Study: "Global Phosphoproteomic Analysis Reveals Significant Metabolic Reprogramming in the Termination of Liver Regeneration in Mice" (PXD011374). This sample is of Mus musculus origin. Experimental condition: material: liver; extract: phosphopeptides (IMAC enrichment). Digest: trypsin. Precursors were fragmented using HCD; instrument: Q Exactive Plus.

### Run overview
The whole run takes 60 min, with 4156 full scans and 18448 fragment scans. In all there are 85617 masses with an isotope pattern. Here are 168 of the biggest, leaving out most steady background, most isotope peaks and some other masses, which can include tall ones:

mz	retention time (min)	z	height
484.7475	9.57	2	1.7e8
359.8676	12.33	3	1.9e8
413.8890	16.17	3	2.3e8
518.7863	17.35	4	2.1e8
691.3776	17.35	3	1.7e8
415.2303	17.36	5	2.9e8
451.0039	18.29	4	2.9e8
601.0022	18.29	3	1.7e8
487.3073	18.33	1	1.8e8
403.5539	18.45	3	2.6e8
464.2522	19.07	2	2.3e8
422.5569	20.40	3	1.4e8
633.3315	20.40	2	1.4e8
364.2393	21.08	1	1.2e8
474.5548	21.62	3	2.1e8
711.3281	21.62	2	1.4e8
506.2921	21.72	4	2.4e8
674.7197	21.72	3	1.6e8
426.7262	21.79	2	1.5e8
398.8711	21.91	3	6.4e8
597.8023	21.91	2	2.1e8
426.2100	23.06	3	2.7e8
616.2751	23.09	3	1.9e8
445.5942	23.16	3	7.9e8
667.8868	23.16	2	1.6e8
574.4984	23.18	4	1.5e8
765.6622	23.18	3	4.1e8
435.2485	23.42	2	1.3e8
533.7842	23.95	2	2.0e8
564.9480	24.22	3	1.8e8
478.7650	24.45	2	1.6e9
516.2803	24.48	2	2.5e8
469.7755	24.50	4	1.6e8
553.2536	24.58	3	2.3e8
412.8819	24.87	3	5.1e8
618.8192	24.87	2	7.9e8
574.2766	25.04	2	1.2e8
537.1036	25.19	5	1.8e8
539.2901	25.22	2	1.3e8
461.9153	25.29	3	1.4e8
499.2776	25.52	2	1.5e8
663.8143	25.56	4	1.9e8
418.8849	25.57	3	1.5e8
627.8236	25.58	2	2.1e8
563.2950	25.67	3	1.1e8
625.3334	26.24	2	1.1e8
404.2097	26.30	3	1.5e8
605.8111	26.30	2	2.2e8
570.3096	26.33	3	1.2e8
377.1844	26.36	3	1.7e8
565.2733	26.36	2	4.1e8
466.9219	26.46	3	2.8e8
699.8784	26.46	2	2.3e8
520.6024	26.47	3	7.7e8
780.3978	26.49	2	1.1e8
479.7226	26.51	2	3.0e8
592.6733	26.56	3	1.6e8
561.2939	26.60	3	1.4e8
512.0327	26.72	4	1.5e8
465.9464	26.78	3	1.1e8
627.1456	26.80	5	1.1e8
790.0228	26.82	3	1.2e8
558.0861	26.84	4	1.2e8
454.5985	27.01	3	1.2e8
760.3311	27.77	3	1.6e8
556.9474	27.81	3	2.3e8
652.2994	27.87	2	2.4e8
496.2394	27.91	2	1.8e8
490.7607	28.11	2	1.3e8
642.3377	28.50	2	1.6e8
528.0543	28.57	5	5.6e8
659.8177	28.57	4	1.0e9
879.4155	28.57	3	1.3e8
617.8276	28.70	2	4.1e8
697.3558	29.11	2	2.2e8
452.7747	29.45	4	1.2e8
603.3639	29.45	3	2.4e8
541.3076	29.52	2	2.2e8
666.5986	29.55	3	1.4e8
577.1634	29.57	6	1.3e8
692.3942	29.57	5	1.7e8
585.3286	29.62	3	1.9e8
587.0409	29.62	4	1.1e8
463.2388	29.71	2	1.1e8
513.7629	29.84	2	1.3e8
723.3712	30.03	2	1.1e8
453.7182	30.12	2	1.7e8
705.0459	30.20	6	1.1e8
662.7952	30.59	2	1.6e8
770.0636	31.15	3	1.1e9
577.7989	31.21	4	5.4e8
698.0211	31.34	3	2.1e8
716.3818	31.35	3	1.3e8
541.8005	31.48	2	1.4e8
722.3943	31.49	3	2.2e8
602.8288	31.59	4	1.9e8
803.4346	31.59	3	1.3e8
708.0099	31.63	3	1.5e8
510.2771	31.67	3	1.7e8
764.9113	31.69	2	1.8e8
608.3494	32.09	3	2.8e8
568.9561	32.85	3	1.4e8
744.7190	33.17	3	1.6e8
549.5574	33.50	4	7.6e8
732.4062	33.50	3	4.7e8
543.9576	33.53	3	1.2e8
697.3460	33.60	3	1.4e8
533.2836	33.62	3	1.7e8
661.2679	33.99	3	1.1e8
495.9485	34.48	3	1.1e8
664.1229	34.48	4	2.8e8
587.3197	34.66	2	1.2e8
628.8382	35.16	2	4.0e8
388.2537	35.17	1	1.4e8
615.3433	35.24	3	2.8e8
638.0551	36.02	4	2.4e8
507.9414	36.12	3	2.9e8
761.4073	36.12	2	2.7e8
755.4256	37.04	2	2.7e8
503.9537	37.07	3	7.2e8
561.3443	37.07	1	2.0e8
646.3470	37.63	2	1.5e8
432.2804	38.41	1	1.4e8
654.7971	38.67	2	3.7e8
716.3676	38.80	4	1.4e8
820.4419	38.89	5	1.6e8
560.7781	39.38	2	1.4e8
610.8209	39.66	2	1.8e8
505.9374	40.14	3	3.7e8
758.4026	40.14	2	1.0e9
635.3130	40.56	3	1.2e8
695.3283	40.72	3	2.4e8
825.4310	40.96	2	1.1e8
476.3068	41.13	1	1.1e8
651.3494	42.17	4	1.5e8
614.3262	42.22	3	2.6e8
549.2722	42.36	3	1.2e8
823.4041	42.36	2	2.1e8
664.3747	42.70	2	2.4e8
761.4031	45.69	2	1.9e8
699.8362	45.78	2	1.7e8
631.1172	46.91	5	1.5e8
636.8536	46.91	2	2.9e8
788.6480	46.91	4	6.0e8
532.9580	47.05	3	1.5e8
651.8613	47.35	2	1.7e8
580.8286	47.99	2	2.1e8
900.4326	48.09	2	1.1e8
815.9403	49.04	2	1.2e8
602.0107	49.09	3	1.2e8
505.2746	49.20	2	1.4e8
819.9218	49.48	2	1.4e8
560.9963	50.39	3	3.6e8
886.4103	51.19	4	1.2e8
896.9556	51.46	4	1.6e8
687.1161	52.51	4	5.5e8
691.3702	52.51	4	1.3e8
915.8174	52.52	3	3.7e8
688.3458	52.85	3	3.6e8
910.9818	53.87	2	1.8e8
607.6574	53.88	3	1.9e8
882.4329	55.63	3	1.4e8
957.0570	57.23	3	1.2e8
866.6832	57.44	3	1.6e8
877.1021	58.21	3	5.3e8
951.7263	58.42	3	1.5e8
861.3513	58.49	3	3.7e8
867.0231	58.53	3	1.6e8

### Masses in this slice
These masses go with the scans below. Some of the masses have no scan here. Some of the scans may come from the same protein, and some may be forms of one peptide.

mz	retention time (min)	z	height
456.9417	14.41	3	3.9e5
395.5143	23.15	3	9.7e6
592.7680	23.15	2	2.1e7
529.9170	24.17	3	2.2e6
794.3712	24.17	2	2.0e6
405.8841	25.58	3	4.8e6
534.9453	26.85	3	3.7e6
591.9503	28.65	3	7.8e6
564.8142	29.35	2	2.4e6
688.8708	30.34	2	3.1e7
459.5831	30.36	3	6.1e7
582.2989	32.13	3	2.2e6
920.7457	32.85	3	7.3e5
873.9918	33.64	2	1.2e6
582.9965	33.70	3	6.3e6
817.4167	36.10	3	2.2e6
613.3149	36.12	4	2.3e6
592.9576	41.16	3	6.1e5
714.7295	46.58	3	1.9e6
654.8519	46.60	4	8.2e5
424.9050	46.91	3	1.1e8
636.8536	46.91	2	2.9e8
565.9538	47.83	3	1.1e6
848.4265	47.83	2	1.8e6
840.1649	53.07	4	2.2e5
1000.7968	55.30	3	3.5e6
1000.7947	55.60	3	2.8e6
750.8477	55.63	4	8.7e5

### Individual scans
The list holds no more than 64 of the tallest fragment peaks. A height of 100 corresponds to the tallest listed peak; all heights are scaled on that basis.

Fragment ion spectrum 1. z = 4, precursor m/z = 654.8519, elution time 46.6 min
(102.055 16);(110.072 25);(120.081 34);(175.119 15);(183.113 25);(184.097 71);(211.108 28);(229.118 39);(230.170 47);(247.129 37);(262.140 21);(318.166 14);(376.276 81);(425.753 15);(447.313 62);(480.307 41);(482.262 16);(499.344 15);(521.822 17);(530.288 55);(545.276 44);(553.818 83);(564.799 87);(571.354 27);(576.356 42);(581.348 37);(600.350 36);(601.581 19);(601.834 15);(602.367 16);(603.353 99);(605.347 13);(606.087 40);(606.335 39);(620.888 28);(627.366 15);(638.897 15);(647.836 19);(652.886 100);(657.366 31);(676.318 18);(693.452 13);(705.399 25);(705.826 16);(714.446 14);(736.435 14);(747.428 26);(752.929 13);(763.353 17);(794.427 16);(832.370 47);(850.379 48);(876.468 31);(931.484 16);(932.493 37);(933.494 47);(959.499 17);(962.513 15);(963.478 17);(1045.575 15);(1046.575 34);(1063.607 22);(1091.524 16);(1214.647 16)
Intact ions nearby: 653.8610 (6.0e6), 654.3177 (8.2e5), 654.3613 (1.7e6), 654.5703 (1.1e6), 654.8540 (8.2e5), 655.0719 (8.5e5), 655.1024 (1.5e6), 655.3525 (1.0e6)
Annotated peaks: E immonium (102.055); tag ion (230.170); y1 (376.276); y2 (447.313); b6 2+ (553.818); y3 (576.356); b7 2+ (603.353); b8 2+ (652.886); y10-H3PO4 2+ (657.366); y4 (705.399); y9-H3PO4 (1214.647)
Possible peptides:
- [+229.1629]-K[+229.1629]GESVM[+15.9949]VVPTLS[+79.9663]EEEAK[+229.1629]: 0.70
- [+229.1629]-K[+229.1629]GESVM[+15.9949]VVPT[+79.9663]LSEEEAK[+229.1629]: 0.25
From: Peroxiredoxin-6 (Prdx6, O08709)

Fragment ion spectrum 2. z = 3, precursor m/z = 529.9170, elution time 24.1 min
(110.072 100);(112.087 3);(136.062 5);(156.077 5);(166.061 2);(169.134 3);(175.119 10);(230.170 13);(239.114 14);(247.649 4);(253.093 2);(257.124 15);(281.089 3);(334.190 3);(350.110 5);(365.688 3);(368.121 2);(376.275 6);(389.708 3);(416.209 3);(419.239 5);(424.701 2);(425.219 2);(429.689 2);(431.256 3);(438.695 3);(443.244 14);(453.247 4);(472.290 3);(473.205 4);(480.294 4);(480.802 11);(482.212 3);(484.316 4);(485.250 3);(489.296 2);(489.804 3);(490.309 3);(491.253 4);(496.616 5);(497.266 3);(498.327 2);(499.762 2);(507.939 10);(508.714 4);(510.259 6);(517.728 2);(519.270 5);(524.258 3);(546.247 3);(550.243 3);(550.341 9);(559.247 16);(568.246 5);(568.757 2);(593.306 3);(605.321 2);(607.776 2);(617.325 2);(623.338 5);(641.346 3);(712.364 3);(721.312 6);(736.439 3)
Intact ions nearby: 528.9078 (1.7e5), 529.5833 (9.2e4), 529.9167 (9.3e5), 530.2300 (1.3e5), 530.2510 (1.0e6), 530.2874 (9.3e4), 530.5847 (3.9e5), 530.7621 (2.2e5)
Annotated peaks: H immonium (110.072); tag ion (230.170); y2-H2O (239.114); y2 (257.124); internal-PVH (334.190); b6-H3PO4 2+ (389.708); y8-H2O 2+ (416.209); y8 2+ (425.219); b6-H2O 2+ (429.689); b6 2+ (438.695); b3-H3PO4 (443.244); y4 (453.247); b7-H2O 2+ (473.205); b7 2+ (482.212); parent-H3PO4 3+ (497.266); b8 2+ (517.728); b9-H3PO4 2+ (519.270); y10 2+ (524.258); b9-H2O 2+ (559.247); b9 2+ (568.246); b10-H2O 2+ (607.776); b11-H3PO4 2+ (617.325); b5-H3PO4 (641.346); y7 (712.364); b5-H2O (721.312)
Possible peptides:
- [+229.1629]-GSS[+79.9663]PTHSATPVHT: 0.85
- [+229.1629]-GS[+79.9663]SPTHSATPVHT: 0.15
From: Phosphatidylinositol-3-phosphate phosphatase MTMR1 (Mtmr1, Q9Z2C4)

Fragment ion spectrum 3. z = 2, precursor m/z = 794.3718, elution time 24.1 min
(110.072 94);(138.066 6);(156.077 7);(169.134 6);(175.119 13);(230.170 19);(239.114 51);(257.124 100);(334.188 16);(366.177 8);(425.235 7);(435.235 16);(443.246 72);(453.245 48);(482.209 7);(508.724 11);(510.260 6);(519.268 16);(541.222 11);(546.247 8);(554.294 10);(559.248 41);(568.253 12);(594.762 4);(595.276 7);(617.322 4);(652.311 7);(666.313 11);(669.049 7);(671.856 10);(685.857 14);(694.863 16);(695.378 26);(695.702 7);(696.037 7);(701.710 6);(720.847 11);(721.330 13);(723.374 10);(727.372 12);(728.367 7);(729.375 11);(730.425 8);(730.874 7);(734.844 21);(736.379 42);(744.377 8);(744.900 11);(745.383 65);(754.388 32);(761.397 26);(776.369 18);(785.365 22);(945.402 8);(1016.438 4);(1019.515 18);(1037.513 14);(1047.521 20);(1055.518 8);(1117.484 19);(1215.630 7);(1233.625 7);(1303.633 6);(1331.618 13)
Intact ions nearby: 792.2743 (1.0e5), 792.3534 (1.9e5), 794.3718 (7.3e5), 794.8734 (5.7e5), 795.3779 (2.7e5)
Same neutral mass as scan 2, in a different charge state and at about the same time. Recurring here: scan 2's b7 2+, b9 2+, y2 and y4.
Annotated peaks: H immonium (110.072); tag ion (230.170); y2-H2O (239.114); y2 (257.124); internal-PVH (334.188); y4-H2O (435.235); b3-H3PO4 (443.246); y4 (453.245); b7 2+ (482.209); b8-H2O 2+ (508.724); b9-H3PO4 2+ (519.268); b3 (541.222); y5 (554.294); b9-H2O 2+ (559.248); b9 2+ (568.253); b11-H3PO4 2+ (617.322); b11 2+ (666.313); b12-H3PO4 2+ (685.857); b12 2+ (734.844); parent-H3PO4 2+ (745.383); parent-H2O 2+ (785.365); b7-H2O (945.402); b8-H2O (1016.438); b9-H3PO4 (1037.513); y10 (1047.521); b9-H2O (1117.484); b11 (1331.618)
Possible peptides:
- [+229.1629]-GSS[+79.9663]PTHSATPVHT: 0.90
- [+229.1629]-GS[+79.9663]SPTHSATPVHT: 0.05
From: Phosphatidylinositol-3-phosphate phosphatase MTMR1 (Mtmr1, Q9Z2C4)

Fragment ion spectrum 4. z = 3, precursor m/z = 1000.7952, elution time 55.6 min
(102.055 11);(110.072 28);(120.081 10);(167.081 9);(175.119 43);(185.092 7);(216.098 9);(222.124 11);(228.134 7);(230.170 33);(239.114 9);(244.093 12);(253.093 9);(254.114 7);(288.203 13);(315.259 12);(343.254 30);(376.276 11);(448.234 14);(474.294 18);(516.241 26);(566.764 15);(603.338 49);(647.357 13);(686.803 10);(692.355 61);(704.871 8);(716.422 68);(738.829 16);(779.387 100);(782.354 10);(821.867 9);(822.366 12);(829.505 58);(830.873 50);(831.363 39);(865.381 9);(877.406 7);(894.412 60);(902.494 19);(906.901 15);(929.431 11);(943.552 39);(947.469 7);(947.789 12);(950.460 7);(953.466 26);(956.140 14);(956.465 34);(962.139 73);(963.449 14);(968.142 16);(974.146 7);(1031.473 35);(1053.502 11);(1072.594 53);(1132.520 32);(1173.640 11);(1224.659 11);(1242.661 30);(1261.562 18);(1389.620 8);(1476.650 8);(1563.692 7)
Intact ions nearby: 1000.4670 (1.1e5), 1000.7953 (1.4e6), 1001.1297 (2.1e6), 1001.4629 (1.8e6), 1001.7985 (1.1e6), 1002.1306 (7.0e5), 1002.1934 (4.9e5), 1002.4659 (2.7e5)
Annotated peaks: E immonium (102.055); H immonium (110.072); F immonium (120.081); internal-PS-H2O (167.081); y1 (175.119); internal-PS (185.092); internal-SQ (216.098); internal-LN (228.134); tag ion (230.170); internal-TH (239.114); internal-NE (244.093); internal-HD (253.093); y2 (288.203); a1 (315.259); b1 (343.254); y3 (448.234); b2 (474.294); y8 2+ (516.241); y9 2+ (566.764); b3 (603.338); y11-NH3 2+ (686.803); y5 (692.355); b4 (716.422); y12 2+ (738.829); y6 (779.387); y13 2+ (782.354); y14-H2O 2+ (821.867); y14-NH3 2+ (822.366); b5 (829.505); y14 2+ (830.873); y15-H3PO4 2+ (865.381); y7 (894.412); b6 (943.552); parent-H3PO4 3+ (968.142); y8 (1031.473); b7 (1072.594); y9 (1132.520); b8 (1173.640); b9-H3PO4 (1242.661); y10 (1261.562); y11 (1389.620); y12 (1476.650); y13 (1563.692)
Possible peptides:
- [+229.1629]-LMELLNETS[+79.9663]PSSQETHDSPFC[+57.0215]LR: 0.98
From: DEP domain-containing mTOR-interacting protein (Deptor, Q570Y9)

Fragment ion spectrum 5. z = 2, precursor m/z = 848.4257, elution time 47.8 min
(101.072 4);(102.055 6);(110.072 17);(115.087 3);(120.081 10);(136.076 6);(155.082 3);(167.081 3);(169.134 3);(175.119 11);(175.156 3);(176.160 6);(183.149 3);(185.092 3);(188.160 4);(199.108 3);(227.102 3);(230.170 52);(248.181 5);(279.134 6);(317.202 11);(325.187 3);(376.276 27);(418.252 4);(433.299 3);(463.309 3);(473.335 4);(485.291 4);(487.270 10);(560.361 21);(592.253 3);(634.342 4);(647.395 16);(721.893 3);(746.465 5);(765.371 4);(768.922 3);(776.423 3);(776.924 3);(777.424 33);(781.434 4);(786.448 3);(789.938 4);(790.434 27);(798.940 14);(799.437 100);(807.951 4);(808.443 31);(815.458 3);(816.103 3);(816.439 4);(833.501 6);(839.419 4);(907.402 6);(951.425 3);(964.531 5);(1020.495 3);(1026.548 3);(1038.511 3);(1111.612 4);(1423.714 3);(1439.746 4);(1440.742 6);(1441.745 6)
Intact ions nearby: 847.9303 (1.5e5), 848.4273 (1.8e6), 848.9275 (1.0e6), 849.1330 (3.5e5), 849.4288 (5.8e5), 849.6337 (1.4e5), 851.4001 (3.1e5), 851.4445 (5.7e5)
Annotated peaks: F immonium (120.081); internal-SP-H2O (167.081); internal-SP (185.092); tag ion (230.170); b1 (317.202); y1 (376.276); b2 (418.252); y2 (463.309); b3-H3PO4 (487.270); y3 (560.361); b4-H3PO4 (634.342); y4 (647.395); y5 (746.465); b5-H3PO4 (765.371); parent-H3PO4 2+ (799.437); y6 (833.501); parent-H2O 2+ (839.419); y7 (964.531); b8-H3PO4 (1038.511); y8 (1111.612)
Possible peptides:
- [+229.1629]-STS[+79.9663]FMSVSPSK[+229.1629]: 0.98
From: DEP domain-containing mTOR-interacting protein (Deptor, Q570Y9)

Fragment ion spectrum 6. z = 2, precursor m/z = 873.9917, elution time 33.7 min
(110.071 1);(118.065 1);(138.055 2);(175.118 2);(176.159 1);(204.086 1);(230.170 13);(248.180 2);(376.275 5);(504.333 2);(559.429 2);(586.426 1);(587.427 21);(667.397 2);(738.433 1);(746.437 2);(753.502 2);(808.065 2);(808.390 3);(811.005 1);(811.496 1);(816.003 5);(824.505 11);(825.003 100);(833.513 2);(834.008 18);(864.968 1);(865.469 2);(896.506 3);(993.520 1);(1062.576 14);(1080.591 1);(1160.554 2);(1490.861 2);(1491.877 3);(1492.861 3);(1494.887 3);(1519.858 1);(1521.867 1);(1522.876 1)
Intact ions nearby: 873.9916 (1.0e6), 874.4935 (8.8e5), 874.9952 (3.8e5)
Annotated peaks: tag ion (230.170); y1 (376.275); y2 (504.333); a1 (559.429); b1 (587.427); y3 (667.397); y4 (738.433); b3-H3PO4 (753.502); parent-H3PO4 2+ (825.003); y6 (896.506); b6-H2O (1062.576); b6 (1080.591); y8 (1160.554)
Possible peptides:
- [+229.1629]-K[+229.1629]PS[+79.9663]SAAYQK[+229.1629]: 0.95
From: Syndecan-2 (Sdc2, P43407)

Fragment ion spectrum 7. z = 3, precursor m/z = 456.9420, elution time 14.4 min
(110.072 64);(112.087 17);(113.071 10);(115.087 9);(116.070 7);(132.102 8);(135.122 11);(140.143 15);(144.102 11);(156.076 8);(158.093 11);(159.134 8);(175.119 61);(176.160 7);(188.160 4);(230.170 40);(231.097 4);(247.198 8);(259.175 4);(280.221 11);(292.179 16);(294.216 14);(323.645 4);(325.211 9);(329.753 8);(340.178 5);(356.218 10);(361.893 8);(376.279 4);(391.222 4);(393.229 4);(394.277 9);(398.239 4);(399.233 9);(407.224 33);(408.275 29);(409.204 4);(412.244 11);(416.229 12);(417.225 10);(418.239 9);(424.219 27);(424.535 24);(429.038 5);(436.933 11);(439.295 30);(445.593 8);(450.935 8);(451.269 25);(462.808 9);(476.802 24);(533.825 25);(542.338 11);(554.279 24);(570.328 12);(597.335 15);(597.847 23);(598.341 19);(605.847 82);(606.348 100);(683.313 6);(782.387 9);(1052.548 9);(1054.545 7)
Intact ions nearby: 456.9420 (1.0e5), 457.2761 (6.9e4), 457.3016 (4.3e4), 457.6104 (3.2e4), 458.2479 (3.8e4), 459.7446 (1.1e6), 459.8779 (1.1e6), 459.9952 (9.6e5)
Annotated peaks: H immonium (110.072); R-NH3 immonium (112.087); y1-NH3 (158.093); y1 (175.119); tag ion (230.170); b1 2+ (294.216); b3 2+ (408.275); y3 (417.225); parent-H2O 3+ (450.935); parent-NH3 3+ (451.269); b4 2+ (476.802); b5 2+ (533.825); y4 (554.279); b6 2+ (597.847); y5 (683.313); y6 (782.387)
Possible peptides:
- [+229.1629]-K[+229.1629]VEHNQR: 0.99
From: Cytochrome P450 2A5 (Cyp2a5, P20852) (or a close relative)

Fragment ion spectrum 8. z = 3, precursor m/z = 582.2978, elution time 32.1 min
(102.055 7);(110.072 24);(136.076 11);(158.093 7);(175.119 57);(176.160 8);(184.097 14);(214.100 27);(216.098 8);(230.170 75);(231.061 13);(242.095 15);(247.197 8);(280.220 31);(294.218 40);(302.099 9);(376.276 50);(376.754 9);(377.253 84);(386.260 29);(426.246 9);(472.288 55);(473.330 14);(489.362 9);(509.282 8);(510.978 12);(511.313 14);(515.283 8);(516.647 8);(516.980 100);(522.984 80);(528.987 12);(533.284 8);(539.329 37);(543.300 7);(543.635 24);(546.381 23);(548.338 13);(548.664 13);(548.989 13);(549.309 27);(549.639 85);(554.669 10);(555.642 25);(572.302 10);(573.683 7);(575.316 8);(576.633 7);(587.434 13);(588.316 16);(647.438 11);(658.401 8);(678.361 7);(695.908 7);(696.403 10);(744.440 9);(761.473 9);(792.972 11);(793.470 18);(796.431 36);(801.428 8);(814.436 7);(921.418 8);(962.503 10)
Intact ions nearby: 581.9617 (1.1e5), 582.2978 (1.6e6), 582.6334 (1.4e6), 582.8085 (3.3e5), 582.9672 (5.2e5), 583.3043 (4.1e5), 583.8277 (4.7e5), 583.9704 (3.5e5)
Annotated peaks: y1-NH3 (158.093); y1 (175.119); tag ion (230.170); b1 2+ (294.218); b3-H3PO4 2+ (377.253); b3 2+ (426.246); y4 (472.288); b5-H2O 2+ (509.282); parent-H3PO4 3+ (549.639); b1 (587.434); b7-H3PO4 2+ (588.316); y8-H3PO4 (796.431)
Possible peptides:
- [+229.1629]-K[+229.1629]PS[+79.9663]PSAS[+79.9663]PTVR: 0.50
- [+229.1629]-K[+229.1629]PS[+79.9663]PS[+79.9663]ASPTVR: 0.40
From: MICAL-like protein 1 (Micall1, Q8BGT6)

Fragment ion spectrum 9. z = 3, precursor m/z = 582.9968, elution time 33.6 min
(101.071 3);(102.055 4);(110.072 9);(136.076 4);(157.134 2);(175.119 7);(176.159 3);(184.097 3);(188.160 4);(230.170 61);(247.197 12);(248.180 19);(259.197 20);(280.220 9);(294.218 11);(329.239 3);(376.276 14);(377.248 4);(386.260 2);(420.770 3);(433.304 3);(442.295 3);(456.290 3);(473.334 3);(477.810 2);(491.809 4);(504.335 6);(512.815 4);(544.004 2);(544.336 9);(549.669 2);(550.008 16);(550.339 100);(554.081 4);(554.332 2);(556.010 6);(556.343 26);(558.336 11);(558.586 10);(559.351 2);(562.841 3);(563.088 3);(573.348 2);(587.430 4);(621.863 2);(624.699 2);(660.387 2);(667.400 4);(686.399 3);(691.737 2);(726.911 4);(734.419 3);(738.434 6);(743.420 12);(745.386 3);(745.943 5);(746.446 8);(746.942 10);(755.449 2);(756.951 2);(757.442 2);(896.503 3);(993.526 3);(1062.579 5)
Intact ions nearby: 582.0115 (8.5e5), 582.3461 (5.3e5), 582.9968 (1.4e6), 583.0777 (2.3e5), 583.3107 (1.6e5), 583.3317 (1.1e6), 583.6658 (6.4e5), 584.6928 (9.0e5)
The same neutral mass as scan 6, in a different charge state and at about the same time. Shared peaks include scan 6's b1, y1, y2, y3, y4 and y6.
Annotated peaks: Q immonium (101.071); Y immonium (136.076); tag ion (230.170); b1 2+ (294.218); y1 (376.276); b4-H3PO4 2+ (420.770); b5-H3PO4 2+ (456.290); b6-H3PO4 2+ (491.809); y2 (504.335); parent-H3PO4 3+ (550.339); b1 (587.430); y3 (667.400); y4 (738.434); y6 (896.503); b6-H2O (1062.579)
Possible peptides:
- [+229.1629]-K[+229.1629]PS[+79.9663]SAAYQK[+229.1629]: 0.80
- [+229.1629]-K[+229.1629]PSS[+79.9663]AAYQK[+229.1629]: 0.20
From: Syndecan-2 (Sdc2, P43407)

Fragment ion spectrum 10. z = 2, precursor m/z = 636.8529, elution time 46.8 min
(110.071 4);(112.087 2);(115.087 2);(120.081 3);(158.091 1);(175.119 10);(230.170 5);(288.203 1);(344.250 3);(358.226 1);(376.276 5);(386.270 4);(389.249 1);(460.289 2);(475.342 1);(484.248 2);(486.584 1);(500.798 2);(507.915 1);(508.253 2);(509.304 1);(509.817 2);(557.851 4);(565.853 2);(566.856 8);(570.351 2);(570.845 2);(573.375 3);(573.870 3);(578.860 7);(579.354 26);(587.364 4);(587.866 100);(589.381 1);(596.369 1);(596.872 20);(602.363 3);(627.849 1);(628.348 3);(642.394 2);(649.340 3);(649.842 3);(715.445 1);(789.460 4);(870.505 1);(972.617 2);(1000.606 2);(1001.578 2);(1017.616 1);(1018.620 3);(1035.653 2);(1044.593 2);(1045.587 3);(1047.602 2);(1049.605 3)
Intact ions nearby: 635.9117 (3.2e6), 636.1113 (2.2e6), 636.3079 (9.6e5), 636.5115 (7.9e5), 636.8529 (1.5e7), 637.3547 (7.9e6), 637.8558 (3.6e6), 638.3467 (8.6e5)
Annotated peaks: R-NH3 immonium (112.087); F immonium (120.081); y1-NH3 (158.091); y1 (175.119); tag ion (230.170); y2 (288.203); b4-H3PO4 2+ (358.226); b1 (386.270); y3 (389.249); y4 (460.289); b6-H2O 2+ (484.248); y5 (573.375); parent-H3PO4 2+ (587.866); b3-H3PO4 (602.363); parent-H2O 2+ (627.849); parent-NH3 2+ (628.348); y6-H3PO4 (642.394); b4-H3PO4 (715.445); y7-H3PO4 (789.460); b7-H3PO4 (1000.606)
Possible peptides:
- [+229.1629]-RFS[+79.9663]IATLR: 0.98
From: Cytochrome P450 2A5 (Cyp2a5, P20852) (or a close relative)

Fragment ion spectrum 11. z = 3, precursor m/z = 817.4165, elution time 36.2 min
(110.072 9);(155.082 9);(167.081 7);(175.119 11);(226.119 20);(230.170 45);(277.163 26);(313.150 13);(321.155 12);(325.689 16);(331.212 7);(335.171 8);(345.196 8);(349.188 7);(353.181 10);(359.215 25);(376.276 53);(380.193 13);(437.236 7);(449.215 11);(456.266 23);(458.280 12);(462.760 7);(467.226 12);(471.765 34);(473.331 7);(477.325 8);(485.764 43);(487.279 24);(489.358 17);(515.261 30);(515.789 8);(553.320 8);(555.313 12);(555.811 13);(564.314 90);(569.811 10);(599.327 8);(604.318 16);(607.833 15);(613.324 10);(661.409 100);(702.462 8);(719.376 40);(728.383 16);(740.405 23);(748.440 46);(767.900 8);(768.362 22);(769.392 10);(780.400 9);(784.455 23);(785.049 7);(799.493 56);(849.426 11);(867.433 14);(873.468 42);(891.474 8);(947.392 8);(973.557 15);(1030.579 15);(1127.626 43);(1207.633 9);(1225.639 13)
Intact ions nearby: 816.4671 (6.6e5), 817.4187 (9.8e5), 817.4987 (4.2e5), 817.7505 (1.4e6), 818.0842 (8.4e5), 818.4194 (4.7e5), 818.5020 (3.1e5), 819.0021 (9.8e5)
Annotated peaks: internal-PG (155.082); internal-PQ (226.119); tag ion (230.170); internal-PQS (313.150); y4 2+ (331.212); internal-PPPG (349.188); internal-PPAS (353.181); b1 (359.215); y1 (376.276); internal-PGPQ (380.193); b2 (456.266); internal-PGPQS (467.226); y2 (477.325); y7 2+ (487.279); y8 2+ (515.789); b3 (553.320); y9-H2O 2+ (555.313); y9-H2O 2+ iso1 (555.811); y9 2+ (564.314); y10-NH3 2+ (599.327); y10 2+ (607.833); y4 (661.409); y13 2+ (740.405); y5 (748.440); b7-H3PO4 (873.468); y7 (973.557); y8 (1030.579); y9 (1127.626); b11-H3PO4 (1225.639)
Possible peptides:
- [+229.1629]-EPPPPGS[+79.9663]PPASPGPQSPSTK[+229.1629]: 0.99
From: Ral guanine nucleotide dissociation stimulator-like 3 (Rgl3, Q3UYI5)

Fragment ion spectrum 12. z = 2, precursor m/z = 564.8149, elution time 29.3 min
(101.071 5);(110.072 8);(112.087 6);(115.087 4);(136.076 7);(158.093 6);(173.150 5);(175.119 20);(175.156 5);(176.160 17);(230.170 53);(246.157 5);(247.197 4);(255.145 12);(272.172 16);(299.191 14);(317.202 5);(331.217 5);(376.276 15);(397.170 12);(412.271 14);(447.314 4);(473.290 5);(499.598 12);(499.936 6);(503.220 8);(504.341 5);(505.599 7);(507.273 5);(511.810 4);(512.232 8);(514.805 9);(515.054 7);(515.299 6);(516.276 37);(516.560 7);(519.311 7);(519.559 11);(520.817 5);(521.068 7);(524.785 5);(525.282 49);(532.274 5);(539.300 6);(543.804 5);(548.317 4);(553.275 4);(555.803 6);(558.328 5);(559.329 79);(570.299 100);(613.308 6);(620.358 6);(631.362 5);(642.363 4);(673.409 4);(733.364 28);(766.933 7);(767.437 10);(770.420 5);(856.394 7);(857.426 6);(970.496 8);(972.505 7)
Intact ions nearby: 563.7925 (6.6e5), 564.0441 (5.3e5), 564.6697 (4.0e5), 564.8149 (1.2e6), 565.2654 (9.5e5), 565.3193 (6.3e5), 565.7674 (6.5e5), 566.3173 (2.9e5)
Annotated peaks: R-NH3 immonium (112.087); y1-NH3 (158.093); y1 (175.119); tag ion (230.170); y2-NH3 (255.145); y2 (272.172); b1 (331.217); y5-NH3 (553.275); parent-H2O 2+ (555.803); b3 (559.329); y5 (570.299); b5 (770.420)
Possible peptides:
- [+229.1629]-TLDPNSPR: 0.65
From: Cytochrome P450 2A5 (Cyp2a5, P20852) (or a close relative), if the peptide is right

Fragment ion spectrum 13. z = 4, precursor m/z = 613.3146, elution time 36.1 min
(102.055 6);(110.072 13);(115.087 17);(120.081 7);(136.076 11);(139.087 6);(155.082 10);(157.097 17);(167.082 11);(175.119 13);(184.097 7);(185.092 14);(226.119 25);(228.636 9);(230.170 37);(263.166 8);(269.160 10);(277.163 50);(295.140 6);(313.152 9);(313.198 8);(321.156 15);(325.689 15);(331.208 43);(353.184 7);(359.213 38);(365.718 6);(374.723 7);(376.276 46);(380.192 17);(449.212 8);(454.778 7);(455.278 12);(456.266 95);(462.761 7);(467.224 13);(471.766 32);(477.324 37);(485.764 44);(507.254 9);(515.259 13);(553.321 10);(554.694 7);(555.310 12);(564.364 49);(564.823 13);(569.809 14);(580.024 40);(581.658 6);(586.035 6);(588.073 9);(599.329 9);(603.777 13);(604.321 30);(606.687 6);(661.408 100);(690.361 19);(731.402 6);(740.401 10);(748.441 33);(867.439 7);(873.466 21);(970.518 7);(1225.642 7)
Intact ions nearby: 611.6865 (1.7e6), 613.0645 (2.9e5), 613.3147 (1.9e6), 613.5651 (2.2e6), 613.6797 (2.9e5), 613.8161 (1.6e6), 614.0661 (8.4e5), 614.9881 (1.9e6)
The same neutral mass as scan 11, at another charge and at about the same time. The peaks in common include scan 11's b2, b3, y1, y2, y4, y4 2+, y5 and y13 2+.
Annotated peaks: E immonium (102.055); internal-PG (155.082); internal-SP-CO (157.097); internal-SP-H2O (167.082); internal-SP (185.092); internal-PQ (226.119); tag ion (230.170); internal-PQS-H2O (295.140); internal-PQS (313.152); y4 2+ (331.208); internal-PPAS (353.184); b1 (359.213); y5-H2O 2+ (365.718); y5 2+ (374.723); y1 (376.276); internal-PGPQ (380.192); b2 (456.266); internal-PGPQS (467.224); y2 (477.324); internal-PPASPG (507.254); b3 (553.321); y9-H2O 2+ (555.310); y4 (661.408); y13 2+ (740.401); y5 (748.441); b7-H3PO4 (873.466); b8-H3PO4 (970.518); b11-H3PO4 (1225.642)
Possible peptides:
- [+229.1629]-EPPPPGS[+79.9663]PPASPGPQSPSTK[+229.1629]: 0.98
From: Ral guanine nucleotide dissociation stimulator-like 3 (Rgl3, Q3UYI5)

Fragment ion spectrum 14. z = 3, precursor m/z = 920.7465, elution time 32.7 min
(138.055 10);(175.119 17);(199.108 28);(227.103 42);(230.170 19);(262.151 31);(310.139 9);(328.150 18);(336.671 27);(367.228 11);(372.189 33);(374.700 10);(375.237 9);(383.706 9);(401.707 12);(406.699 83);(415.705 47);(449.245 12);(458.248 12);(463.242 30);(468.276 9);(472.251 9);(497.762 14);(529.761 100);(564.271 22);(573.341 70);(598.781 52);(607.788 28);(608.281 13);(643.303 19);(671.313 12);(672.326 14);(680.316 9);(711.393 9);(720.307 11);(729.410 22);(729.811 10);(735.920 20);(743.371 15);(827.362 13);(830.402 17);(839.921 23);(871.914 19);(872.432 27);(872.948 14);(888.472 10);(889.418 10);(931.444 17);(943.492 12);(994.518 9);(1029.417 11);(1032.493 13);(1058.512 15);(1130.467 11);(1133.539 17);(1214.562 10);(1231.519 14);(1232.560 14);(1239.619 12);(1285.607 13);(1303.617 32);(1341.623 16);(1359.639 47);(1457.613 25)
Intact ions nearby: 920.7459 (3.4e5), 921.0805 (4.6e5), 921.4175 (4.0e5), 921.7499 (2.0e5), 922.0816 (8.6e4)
Annotated peaks: y1 (175.119); internal-PT (199.108); internal-PE (227.103); tag ion (230.170); y2 (262.151); internal-PET-H2O (310.139); internal-PET (328.150); b4 2+ (336.671); b1 (367.228); b5 2+ (372.189); y3 (375.237); b6-H2O 2+ (406.699); b6 2+ (415.705); b7-H2O 2+ (463.242); b2 (468.276); b7 2+ (472.251); b8 2+ (529.761); b9-H2O 2+ (564.271); y5 (573.341); b10-H2O 2+ (607.788); b11-H2O 2+ (643.303); b4 (672.326); y13-H3PO4 2+ (680.316); y13-H2O 2+ (720.307); b5 (743.371); y7 (827.362); b6 (830.402); y9-H3PO4 (931.444); b7 (943.492); b8-CH4SO (994.518); y9 (1029.417); y10-H3PO4 (1032.493); b8 (1058.512); y10 (1130.467); y11-H3PO4 (1133.539); b10-H2O (1214.562); y11 (1231.519); b11-CH4SO (1239.619); b11-H2O (1285.607); b11 (1303.617); y13-H3PO4 (1359.639); y13 (1457.613)
Possible peptides:
- [+229.1629]-HTGM[+15.9949]ASIDSSAPETTSDSS[+79.9663]PTLSR: 0.80
- [+229.1629]-HTGM[+15.9949]ASIDSSAPETTSDS[+79.9663]SPTLSR: 0.15
From: Zinc finger SWIM domain-containing protein 8 (Zswim8, Q3UHH1)

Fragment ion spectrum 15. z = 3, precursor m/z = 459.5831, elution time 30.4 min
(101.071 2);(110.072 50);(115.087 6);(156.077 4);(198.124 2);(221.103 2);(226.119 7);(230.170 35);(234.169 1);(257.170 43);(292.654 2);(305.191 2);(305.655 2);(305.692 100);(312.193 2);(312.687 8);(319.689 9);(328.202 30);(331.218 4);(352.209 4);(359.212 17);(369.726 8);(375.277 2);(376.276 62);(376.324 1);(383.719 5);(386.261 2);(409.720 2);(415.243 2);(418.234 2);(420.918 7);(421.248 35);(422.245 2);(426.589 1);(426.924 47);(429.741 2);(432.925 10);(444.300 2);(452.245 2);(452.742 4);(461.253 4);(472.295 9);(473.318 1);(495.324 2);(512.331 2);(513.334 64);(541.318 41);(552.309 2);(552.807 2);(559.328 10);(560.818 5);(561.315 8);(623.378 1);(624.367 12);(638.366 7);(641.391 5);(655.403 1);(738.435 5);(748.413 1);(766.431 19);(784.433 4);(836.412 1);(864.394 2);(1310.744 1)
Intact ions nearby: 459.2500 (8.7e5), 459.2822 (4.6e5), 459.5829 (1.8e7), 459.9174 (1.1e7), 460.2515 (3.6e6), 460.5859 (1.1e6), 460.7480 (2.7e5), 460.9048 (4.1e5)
Annotated peaks: Q immonium (101.071); H immonium (110.072); internal-PQ-CO (198.124); internal-PQ (226.119); tag ion (230.170); y2 2+ (257.170); y3-NH3 2+ (312.687); a1 (331.218); b1 (359.212); y4 2+ (369.726); y1 (376.276); parent-H3PO4 3+ (426.924); a2 (444.300); b6-H3PO4 2+ (452.245); b2 (472.295); y2-H2O (495.324); y2 (513.334); b3-H3PO4 (541.318); y3-H2O (623.378); y3-NH3 (624.367); b4-H3PO4 (638.366); y3 (641.391); b5-H3PO4 (766.431)
Possible peptides:
- [+229.1629]-ELS[+79.9663]PQHK[+229.1629]: 0.99
From: Leucine zipper protein 1 (Luzp1, Q8R4U7)

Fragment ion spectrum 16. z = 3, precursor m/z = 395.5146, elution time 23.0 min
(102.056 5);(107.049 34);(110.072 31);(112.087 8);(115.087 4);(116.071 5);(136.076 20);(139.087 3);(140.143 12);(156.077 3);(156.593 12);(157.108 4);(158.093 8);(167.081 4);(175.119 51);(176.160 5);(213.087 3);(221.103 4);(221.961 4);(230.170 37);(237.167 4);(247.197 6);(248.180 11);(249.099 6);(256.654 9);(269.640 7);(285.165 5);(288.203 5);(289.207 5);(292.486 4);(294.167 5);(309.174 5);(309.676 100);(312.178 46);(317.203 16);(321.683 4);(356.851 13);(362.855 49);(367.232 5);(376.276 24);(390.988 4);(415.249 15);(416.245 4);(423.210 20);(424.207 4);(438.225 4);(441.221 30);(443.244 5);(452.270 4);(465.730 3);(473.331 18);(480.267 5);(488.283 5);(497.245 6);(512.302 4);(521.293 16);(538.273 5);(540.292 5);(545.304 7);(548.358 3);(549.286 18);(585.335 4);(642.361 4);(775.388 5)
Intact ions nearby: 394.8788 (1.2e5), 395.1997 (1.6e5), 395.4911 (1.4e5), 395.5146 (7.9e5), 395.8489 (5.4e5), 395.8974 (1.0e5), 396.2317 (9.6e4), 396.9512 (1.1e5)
Annotated peaks: E immonium (102.056); H immonium (110.072); R-NH3 immonium (112.087); Y immonium (136.076); y2 2+ (156.593); y1-H2O (157.108); y1-NH3 (158.093); y1 (175.119); tag ion (230.170); y4 2+ (269.640); a1 (289.207); y2-H2O (294.167); y2 (312.178); b1 (317.203); parent-H3PO4 3+ (362.855); y3-H2O (423.210); y3 (441.221); a2 (452.270); b2 (480.267); y4 (538.273); b3-H3PO4 (549.286); b5-H3PO4 (775.388)
Possible peptides:
- [+229.1629]-SYS[+79.9663]PEHR: 0.99
From: Elongin-A (Eloa, Q8CB77)

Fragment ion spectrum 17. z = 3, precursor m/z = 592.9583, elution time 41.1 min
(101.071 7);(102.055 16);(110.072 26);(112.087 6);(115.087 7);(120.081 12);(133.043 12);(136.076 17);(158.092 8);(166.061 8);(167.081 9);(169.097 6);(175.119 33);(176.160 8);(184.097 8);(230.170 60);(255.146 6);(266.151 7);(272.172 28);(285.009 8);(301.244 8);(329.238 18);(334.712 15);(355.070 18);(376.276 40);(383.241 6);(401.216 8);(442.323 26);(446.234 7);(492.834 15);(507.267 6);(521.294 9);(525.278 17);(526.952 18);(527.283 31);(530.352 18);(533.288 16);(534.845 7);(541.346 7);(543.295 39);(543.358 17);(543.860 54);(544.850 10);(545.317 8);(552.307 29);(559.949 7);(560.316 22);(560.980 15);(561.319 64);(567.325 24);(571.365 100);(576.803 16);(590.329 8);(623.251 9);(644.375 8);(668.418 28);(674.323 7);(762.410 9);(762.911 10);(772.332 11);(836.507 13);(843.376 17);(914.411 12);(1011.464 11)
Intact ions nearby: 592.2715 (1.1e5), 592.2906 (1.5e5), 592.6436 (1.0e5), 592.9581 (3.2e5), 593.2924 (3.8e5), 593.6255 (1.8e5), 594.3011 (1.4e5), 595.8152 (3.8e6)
Annotated peaks: E immonium (102.055); R-NH3 immonium (112.087); C(cam) immonium (133.043); y1-NH3 (158.092); y1 (175.119); tag ion (230.170); y2-NH3 (255.146); internal-PPA (266.151); y2 (272.172); a1 (301.244); b1 (329.238); b2 (442.323); y4 (446.234); y5-H2O (525.278); b3 (571.365); b4 (668.418); b6 (836.507); y8-H3PO4 (843.376); y9-H3PO4 (914.411); y10-H3PO4 (1011.464)
Possible peptides:
- [+229.1629]-VIEPPAAS[+79.9663]C[+57.0215]PSSPR: 0.85
- [+229.1629]-VIEPPAASC[+57.0215]PSS[+79.9663]PR: 0.10
From: Ral guanine nucleotide dissociation stimulator-like 3 (Rgl3, Q3UYI5)

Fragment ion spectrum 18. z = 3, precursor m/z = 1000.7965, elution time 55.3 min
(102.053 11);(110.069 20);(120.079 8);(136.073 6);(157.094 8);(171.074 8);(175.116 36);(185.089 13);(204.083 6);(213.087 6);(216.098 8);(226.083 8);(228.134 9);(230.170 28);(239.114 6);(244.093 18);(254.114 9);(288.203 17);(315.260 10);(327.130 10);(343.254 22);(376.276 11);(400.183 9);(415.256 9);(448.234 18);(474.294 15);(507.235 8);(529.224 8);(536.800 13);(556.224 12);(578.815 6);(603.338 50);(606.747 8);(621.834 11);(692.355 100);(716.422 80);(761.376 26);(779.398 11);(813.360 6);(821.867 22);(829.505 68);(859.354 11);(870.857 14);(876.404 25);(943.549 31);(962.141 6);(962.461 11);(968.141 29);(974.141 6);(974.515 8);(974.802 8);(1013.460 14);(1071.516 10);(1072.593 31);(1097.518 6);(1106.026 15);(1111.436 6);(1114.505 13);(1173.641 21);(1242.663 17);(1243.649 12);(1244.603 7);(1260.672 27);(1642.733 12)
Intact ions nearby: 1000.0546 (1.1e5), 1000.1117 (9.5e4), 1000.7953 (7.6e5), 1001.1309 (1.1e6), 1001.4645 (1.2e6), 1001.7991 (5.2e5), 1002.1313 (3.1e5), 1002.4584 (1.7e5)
Same precursor as scan 4 and at about the same time. A modification may sit on another residue here, which would move the fragments between the two sites. Shared peaks include that scan's b4, b5, b6, b7, b8, y2, y3 and y5.
Annotated peaks: H immonium (110.069); F immonium (120.079); internal-SQ (216.098); internal-NE-H2O (226.083); internal-LN (228.134); tag ion (230.170); internal-TH (239.114); internal-NE (244.093); y2 (288.203); a1 (315.260); b1 (343.254); internal-PSSQ (400.183); y3 (448.234); b2 (474.294); y8-H3PO4 2+ (507.235); internal-PSSQE (529.224); y8 2+ (556.224); b3 (603.338); y9 2+ (606.747); y5 (692.355); b4 (716.422); y6-H3PO4 (761.376); y14-H3PO4 2+ (821.867); b5 (829.505); y6 (859.354); y14 2+ (870.857); y7-H3PO4 (876.404); b6 (943.549); parent-H3PO4 3+ (968.141); y8-H3PO4 (1013.460); b17 2+ (1071.516); b7 (1072.593); b18-H3PO4 2+ (1106.026); y8 (1111.436); y9-H3PO4 (1114.505); b8 (1173.641); b9-H2O (1242.663); b9-NH3 (1243.649); b9 (1260.672); y14-H3PO4 (1642.733)
Possible peptides:
- [+229.1629]-LMELLNETSPSSQETHDS[+79.9663]PFC[+57.0215]LR: 0.99
From: DEP domain-containing mTOR-interacting protein (Deptor, Q570Y9)

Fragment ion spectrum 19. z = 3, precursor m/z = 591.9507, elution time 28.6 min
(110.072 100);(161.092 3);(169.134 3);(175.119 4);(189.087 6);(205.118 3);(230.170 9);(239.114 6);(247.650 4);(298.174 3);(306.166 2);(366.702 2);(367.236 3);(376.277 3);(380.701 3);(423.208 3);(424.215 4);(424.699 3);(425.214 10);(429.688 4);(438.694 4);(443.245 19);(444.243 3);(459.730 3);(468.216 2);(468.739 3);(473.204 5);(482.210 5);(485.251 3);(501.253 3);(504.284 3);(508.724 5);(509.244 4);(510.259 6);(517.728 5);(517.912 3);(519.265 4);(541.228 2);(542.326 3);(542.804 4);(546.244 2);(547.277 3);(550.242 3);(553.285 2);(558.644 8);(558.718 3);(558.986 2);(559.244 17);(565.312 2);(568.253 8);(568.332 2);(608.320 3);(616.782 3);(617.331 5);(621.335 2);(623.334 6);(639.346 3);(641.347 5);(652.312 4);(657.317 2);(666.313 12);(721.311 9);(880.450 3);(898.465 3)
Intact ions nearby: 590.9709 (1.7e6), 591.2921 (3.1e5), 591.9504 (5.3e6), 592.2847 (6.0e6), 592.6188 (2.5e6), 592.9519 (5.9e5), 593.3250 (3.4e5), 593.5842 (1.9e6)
Compared with scan 2, the neutral mass is about 186.10 Da heavier. Shared peaks include that scan's b6 2+, b7 2+, b8 2+ and b9 2+. Moved by the same mass: scan 2's y4 to 639.346 (y6 here), y7 to 898.465 (y9 here).
Annotated peaks: H immonium (110.072); internal-TS-CO (161.092); internal-TS (189.087); y2 (205.118); tag ion (230.170); internal-TH (239.114); internal-TPV (298.174); y3 (306.166); y4-H2O (425.214); b6-H2O 2+ (429.688); b6 2+ (438.694); b3-H3PO4 (443.245); b8-H3PO4 2+ (468.739); b7-H2O 2+ (473.204); b7 2+ (482.210); b8-H2O 2+ (508.724); b8 2+ (517.728); b9-H3PO4 2+ (519.265); b3 (541.228); b9-H2O 2+ (559.244); b9 2+ (568.253); b10 2+ (616.782); b11-H3PO4 2+ (617.331); y6-H2O (621.335); y6 (639.346); b5-H3PO4 (641.347); b11 2+ (666.313); b5-H2O (721.311); y9-H2O (880.450); y9 (898.465)
Possible peptides:
- [+229.1629]-GSS[+79.9663]PTHSATPVHTSV: 0.80
- [+229.1629]-GS[+79.9663]SPTHSATPVHTSV: 0.20
From: Phosphatidylinositol-3-phosphate phosphatase MTMR1 (Mtmr1, Q9Z2C4)

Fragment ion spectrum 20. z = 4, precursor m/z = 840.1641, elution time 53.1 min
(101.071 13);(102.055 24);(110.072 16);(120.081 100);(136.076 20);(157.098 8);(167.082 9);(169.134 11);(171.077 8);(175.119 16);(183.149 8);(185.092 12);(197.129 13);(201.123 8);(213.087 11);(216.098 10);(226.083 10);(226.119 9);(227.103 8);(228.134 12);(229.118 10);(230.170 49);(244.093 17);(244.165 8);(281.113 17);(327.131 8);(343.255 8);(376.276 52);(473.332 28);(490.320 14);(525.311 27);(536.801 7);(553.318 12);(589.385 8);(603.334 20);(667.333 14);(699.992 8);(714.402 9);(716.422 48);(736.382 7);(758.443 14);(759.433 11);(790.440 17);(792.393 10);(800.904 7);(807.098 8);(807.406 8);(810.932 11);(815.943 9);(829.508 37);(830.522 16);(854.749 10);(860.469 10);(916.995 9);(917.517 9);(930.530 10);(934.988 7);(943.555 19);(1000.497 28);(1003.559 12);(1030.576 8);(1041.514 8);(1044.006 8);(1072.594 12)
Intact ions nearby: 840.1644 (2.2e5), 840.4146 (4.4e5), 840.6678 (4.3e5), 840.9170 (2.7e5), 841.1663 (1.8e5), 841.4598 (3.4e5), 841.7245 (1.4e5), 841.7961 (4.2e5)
Relative to scan 18, the neutral mass is about 357.26 Da heavier. The peaks in common include that scan's b1, b3, b4, b5, b6 and b7.
Annotated peaks: Q immonium (101.071); E immonium (102.055); H immonium (110.072); F immonium (120.081); internal-SP-CO (157.098); internal-SP-H2O (167.082); internal-SP (185.092); internal-SQ (216.098); internal-NE-H2O (226.083); internal-LN (228.134); tag ion (230.170); internal-NE (244.093); b1 (343.255); y1 (376.276); y6 2+ (525.311); b3 (603.334); y15 3+ (699.992); b4 (716.422); y10-H3PO4 2+ (736.382); y11-H3PO4 2+ (800.904); b5 (829.508); b6 (943.555); y15-H3PO4 2+ (1000.497); y16-H3PO4 2+ (1044.006); b7 (1072.594)
Possible peptides:
- [+229.1629]-LMELLNETSPSSQETHDS[+79.9663]PFC[+57.0215]LRK[+229.1629]: 0.75
- [+229.1629]-LMELLNETSPSSQET[+79.9663]HDSPFC[+57.0215]LRK[+229.1629]: 0.20
From: DEP domain-containing mTOR-interacting protein (Deptor, Q570Y9)

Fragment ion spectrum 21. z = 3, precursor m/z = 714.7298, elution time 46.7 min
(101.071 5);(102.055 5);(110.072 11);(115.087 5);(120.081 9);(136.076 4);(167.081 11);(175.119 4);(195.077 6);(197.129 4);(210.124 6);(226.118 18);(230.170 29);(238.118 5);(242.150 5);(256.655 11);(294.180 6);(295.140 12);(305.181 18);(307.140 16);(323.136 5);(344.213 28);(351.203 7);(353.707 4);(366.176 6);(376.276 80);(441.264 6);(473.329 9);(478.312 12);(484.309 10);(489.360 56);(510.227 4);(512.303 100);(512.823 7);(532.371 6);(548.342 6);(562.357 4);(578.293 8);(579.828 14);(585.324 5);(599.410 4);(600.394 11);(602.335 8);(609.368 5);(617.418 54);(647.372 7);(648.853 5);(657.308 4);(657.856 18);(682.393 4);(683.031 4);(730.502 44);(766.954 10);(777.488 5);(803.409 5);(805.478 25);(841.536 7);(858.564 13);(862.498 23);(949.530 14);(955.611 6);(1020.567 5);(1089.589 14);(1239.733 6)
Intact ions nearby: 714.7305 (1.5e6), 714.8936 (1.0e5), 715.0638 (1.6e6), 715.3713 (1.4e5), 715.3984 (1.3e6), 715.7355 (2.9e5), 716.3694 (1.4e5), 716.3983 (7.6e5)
Annotated peaks: Q immonium (101.071); internal-PV (197.129); internal-PQ (226.118); tag ion (230.170); internal-QL (242.150); internal-PPV (294.180); b1 (344.213); internal-PPVG (351.203); y1 (376.276); b2 (441.264); y6 2+ (478.312); a3 (484.309); y2 (489.360); b3 (512.303); y7-H3PO4 2+ (512.823); y8-H3PO4 2+ (548.342); y3-H2O (599.410); y3-NH3 (600.394); y3 (617.418); y4 (730.502); y13-H3PO4 2+ (766.954); a6 (777.488); b6 (805.478); y5-NH3 (841.536); y5 (858.564); b7 (862.498); b8 (949.530); y6 (955.611); b9 (1020.567); b10-H3PO4 (1089.589); y10-H3PO4 (1239.733)
Possible peptides:
- [+229.1629]-NPAPPVGSAS[+79.9663]PQLQIK[+229.1629]: 0.99
From: MICAL-like protein 1 (Micall1, Q8BGT6)

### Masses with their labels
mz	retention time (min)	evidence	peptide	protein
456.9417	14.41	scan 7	[+229.1629]-K[+229.1629]VEHNQR	Cyp2a5 (or a close relative)
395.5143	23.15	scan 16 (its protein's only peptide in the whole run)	[+229.1629]-SYS[+79.9663]PEHR	Eloa (rests on one peptide)
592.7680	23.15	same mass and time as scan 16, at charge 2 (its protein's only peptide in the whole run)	[+229.1629]-SYS[+79.9663]PEHR	Eloa (rests on one peptide)
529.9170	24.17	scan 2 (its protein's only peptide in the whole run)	[+229.1629]-GSS[+79.9663]PTHSATPVHT (site uncertain)	Mtmr1 (rests on one peptide)
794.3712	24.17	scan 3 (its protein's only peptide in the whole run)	[+229.1629]-GSS[+79.9663]PTHSATPVHT (site uncertain)	Mtmr1 (rests on one peptide)
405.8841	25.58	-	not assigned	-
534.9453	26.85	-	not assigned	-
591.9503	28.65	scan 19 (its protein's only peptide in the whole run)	[+229.1629]-GSS[+79.9663]PTHSATPVHTSV (site uncertain)	Mtmr1 (rests on one peptide)
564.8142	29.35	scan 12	[+229.1629]-TLDPNSPR (uncertain)	Cyp2a5 (or a close relative), if the peptide is right
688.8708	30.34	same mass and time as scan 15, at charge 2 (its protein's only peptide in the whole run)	[+229.1629]-ELS[+79.9663]PQHK[+229.1629]	Luzp1 (rests on one peptide)
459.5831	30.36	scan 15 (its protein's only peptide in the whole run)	[+229.1629]-ELS[+79.9663]PQHK[+229.1629]	Luzp1 (rests on one peptide)
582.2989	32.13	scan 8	[+229.1629]-K[+229.1629]PS[+79.9663]PSAS[+79.9663]PTVR (site uncertain)	Micall1
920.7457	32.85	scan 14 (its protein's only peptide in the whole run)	[+229.1629]-HTGM[+15.9949]ASIDSSAPETTSDSS[+79.9663]PTLSR (site uncertain)	Zswim8 (rests on one peptide)
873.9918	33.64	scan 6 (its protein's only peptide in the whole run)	[+229.1629]-K[+229.1629]PS[+79.9663]SAAYQK[+229.1629]	Sdc2 (rests on one peptide)
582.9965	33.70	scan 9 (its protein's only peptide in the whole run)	[+229.1629]-K[+229.1629]PS[+79.9663]SAAYQK[+229.1629] (site uncertain)	Sdc2 (rests on one peptide)
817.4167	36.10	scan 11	[+229.1629]-EPPPPGS[+79.9663]PPASPGPQSPSTK[+229.1629]	Rgl3
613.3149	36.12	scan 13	[+229.1629]-EPPPPGS[+79.9663]PPASPGPQSPSTK[+229.1629]	Rgl3
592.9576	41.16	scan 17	[+229.1629]-VIEPPAAS[+79.9663]C[+57.0215]PSSPR (site uncertain)	Rgl3
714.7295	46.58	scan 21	[+229.1629]-NPAPPVGSAS[+79.9663]PQLQIK[+229.1629]	Micall1
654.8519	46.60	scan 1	[+229.1629]-K[+229.1629]GESVM[+15.9949]VVPTLS[+79.9663]EEEAK[+229.1629] (site uncertain)	Prdx6
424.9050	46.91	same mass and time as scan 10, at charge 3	[+229.1629]-RFS[+79.9663]IATLR	Cyp2a5 (or a close relative)
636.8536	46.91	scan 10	[+229.1629]-RFS[+79.9663]IATLR	Cyp2a5 (or a close relative)
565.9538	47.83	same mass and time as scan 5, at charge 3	[+229.1629]-STS[+79.9663]FMSVSPSK[+229.1629]	Deptor
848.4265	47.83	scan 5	[+229.1629]-STS[+79.9663]FMSVSPSK[+229.1629]	Deptor
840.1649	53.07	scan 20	[+229.1629]-LMELLNETSPSSQETHDS[+79.9663]PFC[+57.0215]LRK[+229.1629] (site uncertain)	Deptor
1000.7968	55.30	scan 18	[+229.1629]-LMELLNETSPSSQETHDS[+79.9663]PFC[+57.0215]LR	Deptor
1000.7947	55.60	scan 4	[+229.1629]-LMELLNETS[+79.9663]PSSQETHDSPFC[+57.0215]LR	Deptor
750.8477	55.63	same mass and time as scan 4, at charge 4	[+229.1629]-LMELLNETS[+79.9663]PSSQETHDSPFC[+57.0215]LR	Deptor

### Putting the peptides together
- Scans 2, 3 and 19: 2 peptides of Phosphatidylinositol-3-phosphate phosphatase MTMR1 (Mtmr1, Q9Z2C4). These scans cover residues 655-669 of its 669 residues.
- Scans 4, 5, 18 and 20: 3 peptides of DEP domain-containing mTOR-interacting protein (Deptor, Q570Y9). These scans cover residues 227-250 and 258-268 of its 409 residues.
- Scans 7 and 10: 2 peptides of Cytochrome P450 2A5 (Cyp2a5, P20852). These scans cover residues 129-136 and 251-257 of its 494 residues. Each could also come from a close relative. Scan 12 may belong here too.
- Scans 8 and 21: 2 peptides of MICAL-like protein 1 (Micall1, Q8BGT6). These scans cover residues 619-634 and 645-655 of its 870 residues.
- Scans 11, 13 and 17: 2 peptides of Ral guanine nucleotide dissociation stimulator-like 3 (Rgl3, Q3UYI5). These scans cover residues 499-512 and 562-581 of its 709 residues.